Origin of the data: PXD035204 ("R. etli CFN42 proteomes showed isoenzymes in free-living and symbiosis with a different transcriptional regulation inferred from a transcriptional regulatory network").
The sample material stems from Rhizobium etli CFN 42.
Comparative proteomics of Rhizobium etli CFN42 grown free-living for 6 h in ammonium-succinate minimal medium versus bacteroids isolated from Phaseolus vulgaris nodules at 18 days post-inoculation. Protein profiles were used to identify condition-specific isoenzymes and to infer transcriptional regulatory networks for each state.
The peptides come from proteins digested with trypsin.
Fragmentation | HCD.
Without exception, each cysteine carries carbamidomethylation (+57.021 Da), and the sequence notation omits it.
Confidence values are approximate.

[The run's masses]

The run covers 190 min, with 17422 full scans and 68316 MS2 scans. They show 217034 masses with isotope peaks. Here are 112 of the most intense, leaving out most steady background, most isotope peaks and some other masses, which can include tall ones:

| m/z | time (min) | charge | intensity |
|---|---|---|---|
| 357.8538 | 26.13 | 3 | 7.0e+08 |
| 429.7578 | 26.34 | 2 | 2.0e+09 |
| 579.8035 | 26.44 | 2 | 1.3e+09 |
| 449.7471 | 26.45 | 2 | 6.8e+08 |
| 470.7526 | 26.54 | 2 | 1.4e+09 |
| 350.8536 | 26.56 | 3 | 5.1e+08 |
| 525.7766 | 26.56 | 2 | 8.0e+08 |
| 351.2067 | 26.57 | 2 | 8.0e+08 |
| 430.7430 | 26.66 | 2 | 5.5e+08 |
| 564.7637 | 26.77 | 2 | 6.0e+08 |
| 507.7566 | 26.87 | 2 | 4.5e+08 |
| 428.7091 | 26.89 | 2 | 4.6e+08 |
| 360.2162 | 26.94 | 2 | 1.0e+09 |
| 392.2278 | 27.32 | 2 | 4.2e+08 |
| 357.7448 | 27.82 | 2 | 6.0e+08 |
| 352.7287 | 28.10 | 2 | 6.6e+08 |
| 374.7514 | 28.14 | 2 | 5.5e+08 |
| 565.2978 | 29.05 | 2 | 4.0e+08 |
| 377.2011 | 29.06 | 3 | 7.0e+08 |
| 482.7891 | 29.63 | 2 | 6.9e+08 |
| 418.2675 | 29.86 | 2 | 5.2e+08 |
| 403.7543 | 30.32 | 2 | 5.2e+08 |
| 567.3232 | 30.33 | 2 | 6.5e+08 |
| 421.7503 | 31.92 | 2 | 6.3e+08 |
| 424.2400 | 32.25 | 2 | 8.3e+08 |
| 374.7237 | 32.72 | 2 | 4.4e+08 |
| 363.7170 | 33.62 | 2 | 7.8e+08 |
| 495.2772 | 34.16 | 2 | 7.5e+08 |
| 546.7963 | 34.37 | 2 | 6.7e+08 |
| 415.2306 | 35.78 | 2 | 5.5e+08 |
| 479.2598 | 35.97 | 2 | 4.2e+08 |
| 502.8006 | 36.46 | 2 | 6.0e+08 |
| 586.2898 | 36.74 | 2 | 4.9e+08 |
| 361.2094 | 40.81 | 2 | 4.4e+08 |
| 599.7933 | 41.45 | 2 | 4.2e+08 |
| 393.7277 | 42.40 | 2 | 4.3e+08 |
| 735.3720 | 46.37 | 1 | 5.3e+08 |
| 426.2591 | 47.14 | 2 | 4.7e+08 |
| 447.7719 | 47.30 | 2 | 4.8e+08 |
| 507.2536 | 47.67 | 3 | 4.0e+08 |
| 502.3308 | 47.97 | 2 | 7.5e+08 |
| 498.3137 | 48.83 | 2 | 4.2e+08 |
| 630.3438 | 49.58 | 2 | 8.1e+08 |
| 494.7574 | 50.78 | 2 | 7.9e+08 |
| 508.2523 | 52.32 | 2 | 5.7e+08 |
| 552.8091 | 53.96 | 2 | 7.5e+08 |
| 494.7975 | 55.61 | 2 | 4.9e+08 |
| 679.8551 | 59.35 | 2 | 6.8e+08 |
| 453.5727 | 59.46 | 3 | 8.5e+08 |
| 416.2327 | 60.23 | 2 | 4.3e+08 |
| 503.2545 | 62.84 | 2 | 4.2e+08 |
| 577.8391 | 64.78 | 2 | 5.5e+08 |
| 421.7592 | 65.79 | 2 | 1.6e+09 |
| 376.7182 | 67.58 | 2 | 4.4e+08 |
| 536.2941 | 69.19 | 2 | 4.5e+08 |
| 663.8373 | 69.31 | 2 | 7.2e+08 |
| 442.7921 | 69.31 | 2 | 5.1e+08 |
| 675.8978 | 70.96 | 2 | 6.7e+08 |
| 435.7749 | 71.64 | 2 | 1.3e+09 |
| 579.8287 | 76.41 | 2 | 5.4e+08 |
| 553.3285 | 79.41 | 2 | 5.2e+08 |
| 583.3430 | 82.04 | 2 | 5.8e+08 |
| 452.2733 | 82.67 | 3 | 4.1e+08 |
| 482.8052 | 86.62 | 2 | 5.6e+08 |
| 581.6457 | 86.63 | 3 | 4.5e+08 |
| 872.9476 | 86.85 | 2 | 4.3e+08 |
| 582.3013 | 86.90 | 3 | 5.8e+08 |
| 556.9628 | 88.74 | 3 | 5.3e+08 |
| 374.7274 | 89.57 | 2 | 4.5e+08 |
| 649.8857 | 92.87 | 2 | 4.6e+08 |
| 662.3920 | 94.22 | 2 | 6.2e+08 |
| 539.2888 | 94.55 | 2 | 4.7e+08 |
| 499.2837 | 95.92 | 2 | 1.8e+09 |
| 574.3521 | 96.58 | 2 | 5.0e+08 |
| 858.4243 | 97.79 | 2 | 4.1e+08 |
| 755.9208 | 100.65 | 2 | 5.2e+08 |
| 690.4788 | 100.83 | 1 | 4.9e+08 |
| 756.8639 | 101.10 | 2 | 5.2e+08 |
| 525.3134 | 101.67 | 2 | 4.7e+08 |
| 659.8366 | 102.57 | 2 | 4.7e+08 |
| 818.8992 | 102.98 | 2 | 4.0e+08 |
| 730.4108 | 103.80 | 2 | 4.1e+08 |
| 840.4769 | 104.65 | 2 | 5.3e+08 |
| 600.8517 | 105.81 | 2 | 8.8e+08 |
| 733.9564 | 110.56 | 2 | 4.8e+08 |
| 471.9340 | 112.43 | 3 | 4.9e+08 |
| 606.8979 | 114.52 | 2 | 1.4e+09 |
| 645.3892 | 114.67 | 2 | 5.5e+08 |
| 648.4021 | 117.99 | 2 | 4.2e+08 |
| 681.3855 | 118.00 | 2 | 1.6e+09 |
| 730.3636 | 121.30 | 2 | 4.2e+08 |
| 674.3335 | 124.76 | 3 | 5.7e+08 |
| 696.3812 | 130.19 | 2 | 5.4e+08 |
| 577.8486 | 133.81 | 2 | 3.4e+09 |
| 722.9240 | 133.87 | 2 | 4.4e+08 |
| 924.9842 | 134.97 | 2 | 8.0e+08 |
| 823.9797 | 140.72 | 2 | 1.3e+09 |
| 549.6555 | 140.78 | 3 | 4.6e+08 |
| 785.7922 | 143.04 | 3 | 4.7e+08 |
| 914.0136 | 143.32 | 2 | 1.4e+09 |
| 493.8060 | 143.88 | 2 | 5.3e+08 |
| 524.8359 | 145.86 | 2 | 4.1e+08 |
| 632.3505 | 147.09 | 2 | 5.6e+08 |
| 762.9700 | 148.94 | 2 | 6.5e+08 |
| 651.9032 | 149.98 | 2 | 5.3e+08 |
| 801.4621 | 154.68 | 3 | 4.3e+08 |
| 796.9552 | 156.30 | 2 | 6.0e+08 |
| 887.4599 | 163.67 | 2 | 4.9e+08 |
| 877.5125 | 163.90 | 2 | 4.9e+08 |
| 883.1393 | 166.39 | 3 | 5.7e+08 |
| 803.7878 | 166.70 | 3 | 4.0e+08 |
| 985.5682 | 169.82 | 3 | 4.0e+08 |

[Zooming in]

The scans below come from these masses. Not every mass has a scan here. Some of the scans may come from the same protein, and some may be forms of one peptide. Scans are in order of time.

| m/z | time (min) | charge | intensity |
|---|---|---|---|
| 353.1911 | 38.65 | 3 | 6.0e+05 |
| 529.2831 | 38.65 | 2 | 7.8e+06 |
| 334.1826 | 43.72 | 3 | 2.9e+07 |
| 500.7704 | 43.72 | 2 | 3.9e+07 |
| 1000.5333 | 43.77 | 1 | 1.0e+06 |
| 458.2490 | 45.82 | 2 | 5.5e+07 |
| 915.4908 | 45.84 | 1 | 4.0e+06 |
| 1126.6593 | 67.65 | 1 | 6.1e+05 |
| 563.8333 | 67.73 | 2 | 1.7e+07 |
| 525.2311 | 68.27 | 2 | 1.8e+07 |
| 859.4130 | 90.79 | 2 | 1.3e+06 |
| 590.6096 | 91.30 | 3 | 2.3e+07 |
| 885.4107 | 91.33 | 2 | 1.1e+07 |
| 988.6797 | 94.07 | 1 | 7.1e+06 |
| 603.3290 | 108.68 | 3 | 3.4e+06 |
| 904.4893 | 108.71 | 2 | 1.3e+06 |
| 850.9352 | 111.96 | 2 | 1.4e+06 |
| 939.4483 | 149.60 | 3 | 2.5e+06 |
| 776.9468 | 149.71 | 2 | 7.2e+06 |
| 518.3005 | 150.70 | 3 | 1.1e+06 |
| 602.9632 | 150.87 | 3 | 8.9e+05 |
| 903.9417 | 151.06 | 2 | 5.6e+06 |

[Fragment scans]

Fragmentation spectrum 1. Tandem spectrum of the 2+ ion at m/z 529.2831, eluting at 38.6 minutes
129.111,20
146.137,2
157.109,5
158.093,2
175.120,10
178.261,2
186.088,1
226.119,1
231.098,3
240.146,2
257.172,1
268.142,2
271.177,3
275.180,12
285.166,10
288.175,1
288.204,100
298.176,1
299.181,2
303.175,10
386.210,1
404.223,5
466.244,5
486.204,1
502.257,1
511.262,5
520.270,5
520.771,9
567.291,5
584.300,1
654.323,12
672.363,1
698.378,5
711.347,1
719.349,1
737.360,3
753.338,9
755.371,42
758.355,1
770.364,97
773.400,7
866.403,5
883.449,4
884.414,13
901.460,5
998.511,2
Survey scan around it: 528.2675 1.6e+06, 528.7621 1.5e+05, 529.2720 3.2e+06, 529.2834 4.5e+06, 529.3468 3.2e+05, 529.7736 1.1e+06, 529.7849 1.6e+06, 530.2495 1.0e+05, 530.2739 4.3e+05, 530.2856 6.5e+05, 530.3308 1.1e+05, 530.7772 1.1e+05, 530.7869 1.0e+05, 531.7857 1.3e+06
Candidates:
* RQPMAADLR [secure, 99%]
Ion assignments: 157.109 [y1-H2O]; 158.093 [y1-NH3]; 175.120 [y1]; 226.119 [internal QP]; 257.172 [a2]; 268.142 [b2-NH3]; 271.177 [y2-NH3]; 285.166 [b2]; 288.204 [y2]; 486.204 [internal PMAAD]; 520.771 [precursor-NH3++]; 584.300 [b5]; 753.338 [b7-NH3]; 770.364 [b7]; 773.400 [y7]; 883.449 [b8]; 901.460 [y8]

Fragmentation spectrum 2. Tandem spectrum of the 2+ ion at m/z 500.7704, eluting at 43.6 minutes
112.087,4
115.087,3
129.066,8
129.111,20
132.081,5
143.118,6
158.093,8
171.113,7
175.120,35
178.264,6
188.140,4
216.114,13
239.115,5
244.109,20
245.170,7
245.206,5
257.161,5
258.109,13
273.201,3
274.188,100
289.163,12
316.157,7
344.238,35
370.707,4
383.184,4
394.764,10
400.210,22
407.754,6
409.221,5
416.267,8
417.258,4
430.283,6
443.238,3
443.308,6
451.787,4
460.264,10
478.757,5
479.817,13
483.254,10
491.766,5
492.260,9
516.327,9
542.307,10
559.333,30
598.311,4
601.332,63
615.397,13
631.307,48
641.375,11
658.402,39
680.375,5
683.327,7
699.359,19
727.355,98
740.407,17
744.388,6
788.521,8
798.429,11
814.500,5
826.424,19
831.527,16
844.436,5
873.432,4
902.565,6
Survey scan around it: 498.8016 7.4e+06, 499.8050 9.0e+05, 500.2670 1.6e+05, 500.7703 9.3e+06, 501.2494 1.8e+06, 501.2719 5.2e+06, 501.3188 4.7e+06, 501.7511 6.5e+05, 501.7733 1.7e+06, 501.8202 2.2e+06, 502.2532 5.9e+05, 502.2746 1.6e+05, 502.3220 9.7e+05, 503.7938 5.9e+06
Candidates:
* GWRPTEVR [secure, 99%]
Ion assignments: 112.087 [immonium R-NH3]; 158.093 [y1-NH3]; 175.120 [y1]; 216.114 [a2]; 244.109 [b2]; 257.161 [y2-NH3]; 274.188 [y2]; 370.707 [y6-NH3++]; 383.184 [b3-NH3]; 400.210 [b3]; 491.766 [precursor-H2O++]; 492.260 [precursor-NH3++]; 598.311 [b5]; 601.332 [y5]; 699.359 [a6]; 727.355 [b6]; 740.407 [y6-NH3]; 798.429 [a7]; 826.424 [b7]

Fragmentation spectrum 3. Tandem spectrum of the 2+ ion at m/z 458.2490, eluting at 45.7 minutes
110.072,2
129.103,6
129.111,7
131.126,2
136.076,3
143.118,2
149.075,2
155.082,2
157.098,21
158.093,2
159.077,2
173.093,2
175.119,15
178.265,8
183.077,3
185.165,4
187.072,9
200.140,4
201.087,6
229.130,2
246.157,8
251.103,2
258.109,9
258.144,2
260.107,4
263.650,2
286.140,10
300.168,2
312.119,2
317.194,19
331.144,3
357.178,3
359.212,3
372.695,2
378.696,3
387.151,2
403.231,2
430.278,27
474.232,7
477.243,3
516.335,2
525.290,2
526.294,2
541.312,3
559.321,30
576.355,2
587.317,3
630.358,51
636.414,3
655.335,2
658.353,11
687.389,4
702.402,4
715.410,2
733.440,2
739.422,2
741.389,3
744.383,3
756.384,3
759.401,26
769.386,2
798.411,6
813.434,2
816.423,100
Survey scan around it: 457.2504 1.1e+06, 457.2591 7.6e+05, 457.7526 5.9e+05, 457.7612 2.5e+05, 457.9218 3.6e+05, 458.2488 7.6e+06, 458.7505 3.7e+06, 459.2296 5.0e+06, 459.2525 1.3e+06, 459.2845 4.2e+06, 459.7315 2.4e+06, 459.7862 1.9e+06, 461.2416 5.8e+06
Candidates:
* VGEAELAAR [secure, 99%]
Ion assignments: 129.103 [a2]; 157.098 [b2]; 158.093 [y1-NH3]; 159.077 [internal GE-CO]; 173.093 [internal EA-CO]; 175.119 [y1]; 183.077 [internal EA-H2O]; 187.072 [internal GE]; 201.087 [internal EA]; 229.130 [y2-NH3]; 246.157 [y2]; 258.109 [internal GEA]; 258.144 [a3]; 286.140 [b3]; 300.168 [y3-NH3]; 317.194 [y3]; 357.178 [b4]; 387.151 [internal GEAE]; 430.278 [y4]; 541.312 [y5-H2O]; 559.321 [y5]; 630.358 [y6]; 759.401 [y7]; 798.411 [y8-H2O]; 816.423 [y8]
Probable second peptide in the scan: MQALPSDR (2+, m/z 459.23): 260.107 [b2]; 331.144 [b3]; 474.232 [y4]; 587.317 [y5]; 658.353 [y6]

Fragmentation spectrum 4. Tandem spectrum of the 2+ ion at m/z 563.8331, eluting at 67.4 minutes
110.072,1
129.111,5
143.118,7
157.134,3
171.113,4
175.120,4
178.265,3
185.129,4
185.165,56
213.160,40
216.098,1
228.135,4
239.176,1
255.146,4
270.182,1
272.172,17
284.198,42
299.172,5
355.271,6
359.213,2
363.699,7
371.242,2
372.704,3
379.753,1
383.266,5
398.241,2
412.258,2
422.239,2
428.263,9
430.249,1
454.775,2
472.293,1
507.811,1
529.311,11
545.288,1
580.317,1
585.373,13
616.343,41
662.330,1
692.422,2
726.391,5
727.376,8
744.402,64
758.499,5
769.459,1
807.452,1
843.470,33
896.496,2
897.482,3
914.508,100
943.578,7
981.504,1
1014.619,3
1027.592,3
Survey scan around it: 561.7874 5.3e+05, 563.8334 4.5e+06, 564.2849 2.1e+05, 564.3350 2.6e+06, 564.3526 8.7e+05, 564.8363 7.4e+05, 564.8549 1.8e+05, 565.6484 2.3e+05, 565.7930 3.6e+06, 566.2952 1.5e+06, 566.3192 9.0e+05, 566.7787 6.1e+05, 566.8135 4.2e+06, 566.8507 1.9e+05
Candidates:
* VIAVQSTGVPR [secure, 99%]
Ion assignments: 143.118 [internal AV-CO]; 157.134 [internal IA-CO]; 171.113 [internal AV]; 175.120 [y1]; 185.129 [internal IA]; 185.165 [a2]; 213.160 [b2]; 216.098 [internal QS]; 228.135 [internal VQ]; 255.146 [y2-NH3]; 272.172 [y2]; 284.198 [b3]; 299.172 [internal AVQ]; 355.271 [a4]; 363.699 [y7-H2O++]; 371.242 [y3]; 372.704 [y7++]; 383.266 [b4]; 412.258 [internal IAVQ]; 422.239 [y8++]; 428.263 [y4]; 529.311 [y5]; 616.343 [y6]; 726.391 [y7-H2O]; 727.376 [y7-NH3]; 744.402 [y7]; 843.470 [y8]; 896.496 [y9-H2O]; 897.482 [y9-NH3]; 914.508 [y9]; 1027.592 [y10]

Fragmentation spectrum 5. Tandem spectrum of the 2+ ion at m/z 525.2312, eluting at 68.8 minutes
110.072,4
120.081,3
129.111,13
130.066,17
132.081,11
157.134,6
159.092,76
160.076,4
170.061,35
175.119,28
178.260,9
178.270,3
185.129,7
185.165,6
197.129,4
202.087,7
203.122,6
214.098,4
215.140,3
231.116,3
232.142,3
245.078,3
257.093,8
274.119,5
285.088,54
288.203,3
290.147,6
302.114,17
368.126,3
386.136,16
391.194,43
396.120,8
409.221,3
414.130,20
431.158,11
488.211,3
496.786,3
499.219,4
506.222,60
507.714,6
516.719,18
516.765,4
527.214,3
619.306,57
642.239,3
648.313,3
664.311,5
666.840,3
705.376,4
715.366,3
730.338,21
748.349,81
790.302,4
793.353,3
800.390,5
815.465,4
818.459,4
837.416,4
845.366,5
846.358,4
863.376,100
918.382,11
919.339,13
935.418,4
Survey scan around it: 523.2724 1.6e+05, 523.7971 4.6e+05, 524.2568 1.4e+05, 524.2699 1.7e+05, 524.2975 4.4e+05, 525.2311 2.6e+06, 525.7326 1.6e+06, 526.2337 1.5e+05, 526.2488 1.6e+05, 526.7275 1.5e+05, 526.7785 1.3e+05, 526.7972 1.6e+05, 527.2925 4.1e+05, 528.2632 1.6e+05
Candidates:
* WDELDTDR [secure, 99%]
Ion assignments: 159.092 [immonium W]; 175.119 [y1]; 245.078 [internal DE]; 274.119 [a2]; 290.147 [y2]; 302.114 [b2]; 391.194 [y3]; 431.158 [b3]; 488.211 [y4-H2O]; 506.222 [y4]; 516.719 [precursor-NH3++]; 619.306 [y5]; 730.338 [y6-H2O]; 748.349 [y6]; 845.366 [y7-H2O]; 863.376 [y7]

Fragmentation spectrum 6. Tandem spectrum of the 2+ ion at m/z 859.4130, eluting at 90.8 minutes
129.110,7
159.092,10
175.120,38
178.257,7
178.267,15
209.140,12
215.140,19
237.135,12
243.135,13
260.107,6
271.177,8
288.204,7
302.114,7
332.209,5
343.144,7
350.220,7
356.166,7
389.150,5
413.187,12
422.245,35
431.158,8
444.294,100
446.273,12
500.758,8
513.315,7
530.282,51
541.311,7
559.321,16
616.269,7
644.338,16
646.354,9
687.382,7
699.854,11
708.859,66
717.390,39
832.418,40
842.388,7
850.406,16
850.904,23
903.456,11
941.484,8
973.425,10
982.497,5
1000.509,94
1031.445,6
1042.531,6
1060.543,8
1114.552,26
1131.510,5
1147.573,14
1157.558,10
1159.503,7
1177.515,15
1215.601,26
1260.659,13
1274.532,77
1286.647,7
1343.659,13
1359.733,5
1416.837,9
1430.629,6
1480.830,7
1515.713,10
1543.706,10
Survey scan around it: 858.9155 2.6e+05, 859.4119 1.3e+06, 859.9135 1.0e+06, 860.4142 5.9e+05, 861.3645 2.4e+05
Compared with scan 5, the neutral mass is about 668.36 Da heavier. Recurring here: scan 5's b2, b3 and y1.
Candidates:
* WDELDTDRQN[Deamidated]GVIR [secure, 99%]
Ion assignments: 159.092 [immonium W]; 175.120 [y1]; 215.140 [internal EL-CO]; 243.135 [internal EL]; 271.177 [y2-NH3]; 288.204 [y2]; 302.114 [b2]; 422.245 [y7++]; 431.158 [b3]; 444.294 [y4]; 530.282 [y9++]; 559.321 [y5]; 644.338 [y11++]; 687.382 [y6]; 699.854 [y12-H2O++]; 708.859 [y12++]; 850.406 [precursor-H2O++]; 850.904 [precursor-NH3++]; 941.484 [y8-NH3]; 1031.445 [b8]; 1042.531 [y9-NH3]; 1131.510 [a9]; 1157.558 [y10-NH3]; 1159.503 [b9]; 1274.532 [b10]; 1430.629 [b12]; 1515.713 [a13]; 1543.706 [b13]

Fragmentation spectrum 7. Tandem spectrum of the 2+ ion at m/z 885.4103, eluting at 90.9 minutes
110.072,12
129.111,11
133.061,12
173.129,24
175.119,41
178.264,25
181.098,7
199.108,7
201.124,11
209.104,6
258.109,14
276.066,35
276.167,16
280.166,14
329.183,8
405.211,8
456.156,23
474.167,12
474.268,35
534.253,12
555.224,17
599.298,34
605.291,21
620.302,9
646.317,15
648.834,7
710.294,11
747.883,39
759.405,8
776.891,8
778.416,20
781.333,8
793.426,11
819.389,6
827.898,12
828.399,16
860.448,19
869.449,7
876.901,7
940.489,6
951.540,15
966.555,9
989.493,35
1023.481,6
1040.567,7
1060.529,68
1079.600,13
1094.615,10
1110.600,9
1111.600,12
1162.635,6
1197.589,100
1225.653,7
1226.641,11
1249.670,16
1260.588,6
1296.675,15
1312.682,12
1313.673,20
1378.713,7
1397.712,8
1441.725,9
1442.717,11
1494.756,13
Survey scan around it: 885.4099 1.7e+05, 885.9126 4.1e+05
Candidates:
* DCPTVHAETLGDAIDR [secure, 99%]
Ion assignments: 110.072 [immonium H]; 173.129 [internal TV-CO]; 175.119 [y1]; 181.098 [internal PT-H2O]; 199.108 [internal PT]; 201.124 [internal TV]; 209.104 [internal HA]; 276.066 [b2]; 456.156 [b4-H2O]; 474.167 [b4]; 474.268 [y4]; 555.224 [b5-H2O]; 599.298 [y11++]; 646.317 [y6]; 648.834 [y12++]; 710.294 [b6]; 747.883 [y14++]; 759.405 [y7]; 781.333 [b7]; 819.389 [y15-NH3++]; 827.898 [y15++]; 828.399 [y15++ isotope]; 860.448 [y8]; 876.901 [precursor-NH3++]; 989.493 [y9]; 1060.529 [y10]; 1197.589 [y11]; 1397.712 [y13]; 1494.756 [y14]

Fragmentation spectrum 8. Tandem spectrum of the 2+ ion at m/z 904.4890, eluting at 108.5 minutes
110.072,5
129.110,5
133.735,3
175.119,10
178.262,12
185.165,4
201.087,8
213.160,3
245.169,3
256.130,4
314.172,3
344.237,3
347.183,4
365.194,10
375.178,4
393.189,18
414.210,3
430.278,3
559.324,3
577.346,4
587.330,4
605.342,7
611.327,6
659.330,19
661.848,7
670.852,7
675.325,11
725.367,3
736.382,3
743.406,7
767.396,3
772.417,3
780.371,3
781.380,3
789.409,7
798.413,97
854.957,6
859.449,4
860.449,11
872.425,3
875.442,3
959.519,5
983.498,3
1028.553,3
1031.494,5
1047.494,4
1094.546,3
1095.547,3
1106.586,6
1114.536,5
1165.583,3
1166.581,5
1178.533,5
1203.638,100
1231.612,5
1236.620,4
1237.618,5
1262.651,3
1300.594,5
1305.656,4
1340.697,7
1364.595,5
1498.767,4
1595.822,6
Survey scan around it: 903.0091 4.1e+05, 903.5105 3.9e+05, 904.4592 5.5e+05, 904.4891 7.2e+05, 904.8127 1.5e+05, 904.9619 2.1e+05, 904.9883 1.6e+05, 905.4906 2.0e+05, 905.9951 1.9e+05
Candidates:
* VLPGTHPFVTAEEAAIR [secure, 98%]
Ion assignments: 110.072 [immonium H]; 175.119 [y1]; 185.165 [a2]; 201.087 [internal AE]; 213.160 [b2]; 256.130 [internal PGT]; 393.189 [internal PGTH]; 430.278 [y4]; 559.324 [y5]; 577.346 [a6]; 587.330 [b6-H2O]; 605.342 [b6]; 661.848 [y12-H2O++]; 670.852 [y12++]; 725.367 [b14++]; 789.409 [y15-H2O++]; 798.413 [y15++]; 854.957 [y16++]; 860.449 [y8]; 959.519 [y9]; 1106.586 [y10]; 1203.638 [y11]; 1340.697 [y12]; 1498.767 [y14]; 1595.822 [y15]

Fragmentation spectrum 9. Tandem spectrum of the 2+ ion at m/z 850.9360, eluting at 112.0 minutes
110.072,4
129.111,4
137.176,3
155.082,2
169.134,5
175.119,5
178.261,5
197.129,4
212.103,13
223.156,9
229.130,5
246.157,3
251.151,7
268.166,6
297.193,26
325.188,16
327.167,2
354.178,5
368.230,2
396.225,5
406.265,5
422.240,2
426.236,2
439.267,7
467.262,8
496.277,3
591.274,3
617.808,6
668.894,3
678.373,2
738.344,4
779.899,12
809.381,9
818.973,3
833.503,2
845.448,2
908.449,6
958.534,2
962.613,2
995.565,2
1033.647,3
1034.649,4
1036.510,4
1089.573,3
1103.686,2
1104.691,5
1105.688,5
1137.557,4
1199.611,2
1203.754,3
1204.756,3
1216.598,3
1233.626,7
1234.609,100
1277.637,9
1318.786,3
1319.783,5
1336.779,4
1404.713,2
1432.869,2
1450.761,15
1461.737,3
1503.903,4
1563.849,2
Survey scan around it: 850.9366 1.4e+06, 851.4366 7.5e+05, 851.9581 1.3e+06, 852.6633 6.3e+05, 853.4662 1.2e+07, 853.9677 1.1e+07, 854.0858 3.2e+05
Candidates:
* AAPGGIPTQVAFSQ[Deamidated]EAR [probable, 95%]
Ion assignments: 155.082 [internal PG]; 175.119 [y1]; 212.103 [internal PGG]; 229.130 [y2-NH3]; 246.157 [y2]; 268.166 [internal GIP]; 325.188 [internal PGGI]; 327.167 [internal PTQ]; 354.178 [b5]; 422.240 [internal PGGIP]; 426.236 [internal PTQV]; 439.267 [a6]; 467.262 [b6]; 591.274 [y5]; 617.808 [y11++]; 738.344 [y6]; 779.899 [y15++]; 809.381 [y7]; 908.449 [y8]; 1036.510 [y9]; 1137.557 [y10]; 1216.598 [y11-H2O]; 1234.609 [y11]; 1404.713 [y13]; 1461.737 [y14]

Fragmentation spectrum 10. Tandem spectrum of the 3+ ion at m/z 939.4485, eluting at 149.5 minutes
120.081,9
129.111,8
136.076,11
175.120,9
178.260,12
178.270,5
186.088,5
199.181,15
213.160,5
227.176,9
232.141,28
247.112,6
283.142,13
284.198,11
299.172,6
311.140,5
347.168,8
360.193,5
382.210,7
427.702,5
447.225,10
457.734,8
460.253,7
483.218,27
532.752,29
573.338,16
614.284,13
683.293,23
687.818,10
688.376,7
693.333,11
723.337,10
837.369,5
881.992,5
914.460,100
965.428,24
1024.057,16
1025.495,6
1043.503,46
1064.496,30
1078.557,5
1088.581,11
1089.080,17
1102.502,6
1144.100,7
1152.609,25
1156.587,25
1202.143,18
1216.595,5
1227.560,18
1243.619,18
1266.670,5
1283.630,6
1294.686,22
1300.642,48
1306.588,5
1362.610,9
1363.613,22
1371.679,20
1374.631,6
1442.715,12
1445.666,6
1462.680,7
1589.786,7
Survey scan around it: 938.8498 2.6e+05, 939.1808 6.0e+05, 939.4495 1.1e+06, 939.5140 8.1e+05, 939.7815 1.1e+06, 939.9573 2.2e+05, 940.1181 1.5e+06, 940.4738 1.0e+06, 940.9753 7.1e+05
Candidates:
* MGAHTANPGQVYFAAGSLEPEDIIDGR [secure, 99%]
Ion assignments: 120.081 [immonium F]; 136.076 [immonium Y]; 175.120 [y1]; 186.088 [internal AN]; 199.181 [internal II-CO]; 227.176 [internal II]; 232.141 [y2]; 283.142 [internal ANP]; 311.140 [internal YF]; 347.168 [y3]; 382.210 [internal PGQV]; 457.734 [y8++]; 460.253 [y4]; 483.218 [b10++]; 532.752 [b11++]; 573.338 [y5]; 614.284 [b12++]; 683.293 [b7]; 687.818 [b13++]; 723.337 [b14++]; 837.369 [b9]; 914.460 [y8]; 965.428 [b10]; 1025.495 [y9-H2O]; 1043.503 [y9]; 1064.496 [b11]; 1156.587 [y10]; 1227.560 [b12]; 1243.619 [y11]; 1300.642 [y12]; 1371.679 [y13]; 1374.631 [b13]; 1442.715 [y14]; 1445.666 [b14]; 1589.786 [y15]

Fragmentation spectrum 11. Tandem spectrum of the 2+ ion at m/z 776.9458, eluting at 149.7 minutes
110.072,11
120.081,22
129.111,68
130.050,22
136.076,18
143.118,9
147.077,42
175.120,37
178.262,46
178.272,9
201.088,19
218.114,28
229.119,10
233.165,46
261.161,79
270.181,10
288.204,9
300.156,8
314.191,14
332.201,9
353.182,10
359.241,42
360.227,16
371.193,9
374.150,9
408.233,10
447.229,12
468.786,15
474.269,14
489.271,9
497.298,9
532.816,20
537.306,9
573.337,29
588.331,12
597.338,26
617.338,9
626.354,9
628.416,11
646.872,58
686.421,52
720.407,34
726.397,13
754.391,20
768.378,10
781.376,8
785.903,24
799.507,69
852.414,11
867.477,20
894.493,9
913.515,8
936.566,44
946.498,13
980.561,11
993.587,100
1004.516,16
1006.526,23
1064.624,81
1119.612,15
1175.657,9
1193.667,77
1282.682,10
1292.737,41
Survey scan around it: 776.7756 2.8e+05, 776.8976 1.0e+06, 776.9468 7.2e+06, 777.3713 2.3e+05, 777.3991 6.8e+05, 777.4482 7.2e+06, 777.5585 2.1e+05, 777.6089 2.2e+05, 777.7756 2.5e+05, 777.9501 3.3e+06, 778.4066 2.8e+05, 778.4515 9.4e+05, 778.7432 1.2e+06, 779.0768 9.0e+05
Candidates:
* LFVEAGHLIVDLAR [secure, 99%]
Ion assignments: 110.072 [immonium H]; 120.081 [immonium F]; 175.120 [y1]; 201.088 [internal EA]; 229.119 [internal VE]; 233.165 [a2]; 261.161 [b2]; 300.156 [internal VEA]; 359.241 [y3]; 360.227 [b3]; 468.786 [y8++]; 474.269 [y4]; 489.271 [b4]; 497.298 [y9++]; 532.816 [y10++]; 573.337 [y5]; 588.331 [y11-H2O++]; 597.338 [y11++]; 617.338 [b6]; 646.872 [y12++]; 686.421 [y6]; 720.407 [y13++]; 726.397 [a7]; 754.391 [b7]; 799.507 [y7]; 867.477 [b8]; 936.566 [y8]; 980.561 [b9]; 993.587 [y9]; 1064.624 [y10]; 1175.657 [y11-H2O]; 1193.667 [y11]; 1292.737 [y12]

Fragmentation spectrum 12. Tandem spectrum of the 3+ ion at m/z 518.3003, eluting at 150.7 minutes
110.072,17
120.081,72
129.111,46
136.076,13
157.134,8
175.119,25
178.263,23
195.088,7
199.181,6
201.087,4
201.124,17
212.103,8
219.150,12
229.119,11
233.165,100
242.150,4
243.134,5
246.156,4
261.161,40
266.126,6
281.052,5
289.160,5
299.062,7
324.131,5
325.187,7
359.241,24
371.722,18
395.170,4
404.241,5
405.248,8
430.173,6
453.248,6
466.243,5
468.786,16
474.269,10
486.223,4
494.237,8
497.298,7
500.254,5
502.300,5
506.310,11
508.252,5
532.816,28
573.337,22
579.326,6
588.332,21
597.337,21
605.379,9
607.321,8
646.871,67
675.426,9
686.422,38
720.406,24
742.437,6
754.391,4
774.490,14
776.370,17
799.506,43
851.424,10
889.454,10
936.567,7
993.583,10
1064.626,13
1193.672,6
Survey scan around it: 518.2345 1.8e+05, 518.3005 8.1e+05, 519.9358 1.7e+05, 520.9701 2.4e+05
The same neutral mass as scan 11, in a different charge state. The peaks in common include scan 11's y9, y9++, y10, y10++, y11, y11++, y12++ and y13++.
Candidates:
* LFVEAGHLIVDLAR [secure, 99%]
Ion assignments: 110.072 [immonium H]; 120.081 [immonium F]; 175.119 [y1]; 195.088 [internal GH]; 201.087 [internal EA]; 201.124 [internal VE-CO]; 229.119 [internal VE]; 233.165 [a2]; 246.156 [y2]; 261.161 [b2]; 266.126 [internal AGH]; 359.241 [y3]; 395.170 [internal EAGH]; 468.786 [y8++]; 474.269 [y4]; 497.298 [y9++]; 532.816 [y10++]; 573.337 [y5]; 588.332 [y11-H2O++]; 597.337 [y11++]; 646.871 [y12++]; 686.422 [y6]; 720.406 [y13++]; 754.391 [b7]; 799.506 [y7]; 936.567 [y8]; 993.583 [y9]; 1064.626 [y10]; 1193.672 [y11]

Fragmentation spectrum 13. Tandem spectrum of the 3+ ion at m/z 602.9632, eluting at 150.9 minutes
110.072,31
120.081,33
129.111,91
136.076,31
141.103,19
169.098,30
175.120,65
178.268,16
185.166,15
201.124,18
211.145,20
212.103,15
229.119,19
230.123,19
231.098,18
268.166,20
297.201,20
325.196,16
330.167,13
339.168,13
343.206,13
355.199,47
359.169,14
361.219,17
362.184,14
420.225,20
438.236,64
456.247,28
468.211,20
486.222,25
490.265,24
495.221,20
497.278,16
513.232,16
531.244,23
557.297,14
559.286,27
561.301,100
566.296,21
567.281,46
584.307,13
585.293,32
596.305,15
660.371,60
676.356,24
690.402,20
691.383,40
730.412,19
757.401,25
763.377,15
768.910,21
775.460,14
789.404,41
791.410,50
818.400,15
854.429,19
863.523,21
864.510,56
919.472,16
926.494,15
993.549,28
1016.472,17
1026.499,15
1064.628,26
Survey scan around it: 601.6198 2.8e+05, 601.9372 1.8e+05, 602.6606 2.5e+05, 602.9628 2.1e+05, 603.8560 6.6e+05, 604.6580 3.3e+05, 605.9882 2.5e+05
Candidates:
* ISEMGGLAEQMVAESVR [secure, 99%]
Ion assignments: 175.120 [y1]; 201.124 [b2]; 330.167 [b3]; 343.206 [y3-H2O]; 361.219 [y3]; 490.265 [y4]; 561.301 [y5]; 660.371 [y6]; 791.410 [y7]; 919.472 [y8]; 1016.472 [b10]

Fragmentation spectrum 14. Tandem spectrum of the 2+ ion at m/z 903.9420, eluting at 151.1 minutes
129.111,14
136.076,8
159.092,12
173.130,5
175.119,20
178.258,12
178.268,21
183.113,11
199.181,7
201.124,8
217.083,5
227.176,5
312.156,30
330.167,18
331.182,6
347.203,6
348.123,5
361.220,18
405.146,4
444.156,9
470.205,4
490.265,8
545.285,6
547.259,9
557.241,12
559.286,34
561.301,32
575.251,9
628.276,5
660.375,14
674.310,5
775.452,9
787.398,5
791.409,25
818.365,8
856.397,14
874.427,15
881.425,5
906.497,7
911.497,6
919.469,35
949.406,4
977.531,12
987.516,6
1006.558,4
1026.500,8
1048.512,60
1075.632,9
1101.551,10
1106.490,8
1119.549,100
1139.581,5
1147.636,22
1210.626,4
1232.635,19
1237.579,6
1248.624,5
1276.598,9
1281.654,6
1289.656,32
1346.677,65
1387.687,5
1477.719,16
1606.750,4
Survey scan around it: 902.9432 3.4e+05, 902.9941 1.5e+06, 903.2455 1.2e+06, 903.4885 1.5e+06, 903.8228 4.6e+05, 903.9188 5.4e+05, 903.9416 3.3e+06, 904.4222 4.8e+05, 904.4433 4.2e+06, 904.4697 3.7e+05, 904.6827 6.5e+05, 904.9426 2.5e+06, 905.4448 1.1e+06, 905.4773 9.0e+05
The same neutral mass as scan 13, in a different charge state and at about the same time. The peaks in common include that scan's b3, y1, y3, y4, y5, y6, y7 and y8.
Candidates:
* ISEMGGLAEQMVAESVR [secure, 99%]
Ion assignments: 173.130 [a2]; 175.119 [y1]; 183.113 [b2-H2O]; 201.124 [b2]; 217.083 [internal SE]; 312.156 [b3-H2O]; 330.167 [b3]; 348.123 [internal SEM]; 361.220 [y3]; 405.146 [internal SEMG]; 490.265 [y4]; 547.259 [a6]; 557.241 [b6-H2O]; 561.301 [y5]; 575.251 [b6]; 660.375 [y6]; 791.409 [y7]; 919.469 [y8]; 1048.512 [y9]; 1119.549 [y10]; 1232.635 [y11]; 1289.656 [y12]; 1346.677 [y13]; 1477.719 [y14]; 1606.750 [y15]
Probable second peptide in the scan: IQEGVAALGGYAEVFQR (2+, m/z 904.47): 1026.500 [y9]; 1139.581 [y10]; 1210.626 [y11]; 1281.654 [y12]

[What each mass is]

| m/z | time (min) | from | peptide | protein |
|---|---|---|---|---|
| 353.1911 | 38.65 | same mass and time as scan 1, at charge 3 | RQPMAADLR | phoU |
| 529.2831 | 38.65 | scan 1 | RQPMAADLR | phoU |
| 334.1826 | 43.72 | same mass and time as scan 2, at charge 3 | GWRPTEVR | ilvD |
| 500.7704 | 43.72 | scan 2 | GWRPTEVR | ilvD |
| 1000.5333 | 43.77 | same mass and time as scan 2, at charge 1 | GWRPTEVR | ilvD |
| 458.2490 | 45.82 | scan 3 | VGEAELAAR | ilvD |
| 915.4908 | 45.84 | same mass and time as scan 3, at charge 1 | VGEAELAAR | ilvD |
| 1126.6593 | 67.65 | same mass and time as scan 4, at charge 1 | VIAVQSTGVPR | phoU |
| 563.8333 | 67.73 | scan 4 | VIAVQSTGVPR | phoU |
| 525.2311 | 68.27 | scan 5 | WDELDTDR | ilvD |
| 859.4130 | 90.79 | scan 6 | WDELDTDRQN[Deamidated]GVIR | ilvD |
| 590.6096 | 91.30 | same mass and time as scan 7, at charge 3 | DCPTVHAETLGDAIDR | ilvD |
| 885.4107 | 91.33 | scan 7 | DCPTVHAETLGDAIDR | ilvD |
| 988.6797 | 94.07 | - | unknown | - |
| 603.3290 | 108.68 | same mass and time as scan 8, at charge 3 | VLPGTHPFVTAEEAAIR | NTP pyrophosphohydrolase protein, MuT/nudix family (Q2K6P5) |
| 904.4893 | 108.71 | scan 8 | VLPGTHPFVTAEEAAIR | NTP pyrophosphohydrolase protein, MuT/nudix family (Q2K6P5) |
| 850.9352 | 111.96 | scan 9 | AAPGGIPTQVAFSQ[Deamidated]EAR | ilvD |
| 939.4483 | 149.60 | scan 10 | MGAHTANPGQVYFAAGSLEPEDIIDGR | NTP pyrophosphohydrolase protein, MuT/nudix family (Q2K6P5) |
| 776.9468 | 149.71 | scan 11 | LFVEAGHLIVDLAR | ilvD |
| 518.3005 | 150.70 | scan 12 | LFVEAGHLIVDLAR | ilvD |
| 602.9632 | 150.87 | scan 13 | ISEMGGLAEQMVAESVR | phoU |
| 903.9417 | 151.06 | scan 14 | ISEMGGLAEQMVAESVR | phoU |

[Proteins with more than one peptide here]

- Scans 1, 4, 13 and 14: 3 peptides of Phosphate-specific transport system accessory protein PhoU (phoU, Q2KCV4). These scans cover residues 21-37, 75-83 and 109-119 of its 237 residues.
- Scans 2, 3, 5, 6, 7, 9, 11 and 12: 7 peptides of Dihydroxy-acid dehydratase (ilvD, Q2K9I7). These scans cover residues 231-244, 348-363, 380-410, 560-568 and 576-583 of its 612 residues.
- Scans 8 and 10: 2 peptides of NTP pyrophosphohydrolase protein, MuT/nudix family (RHE_CH02721, Q2K6P5). These scans cover residues 31-47 and 123-149 of its 251 residues.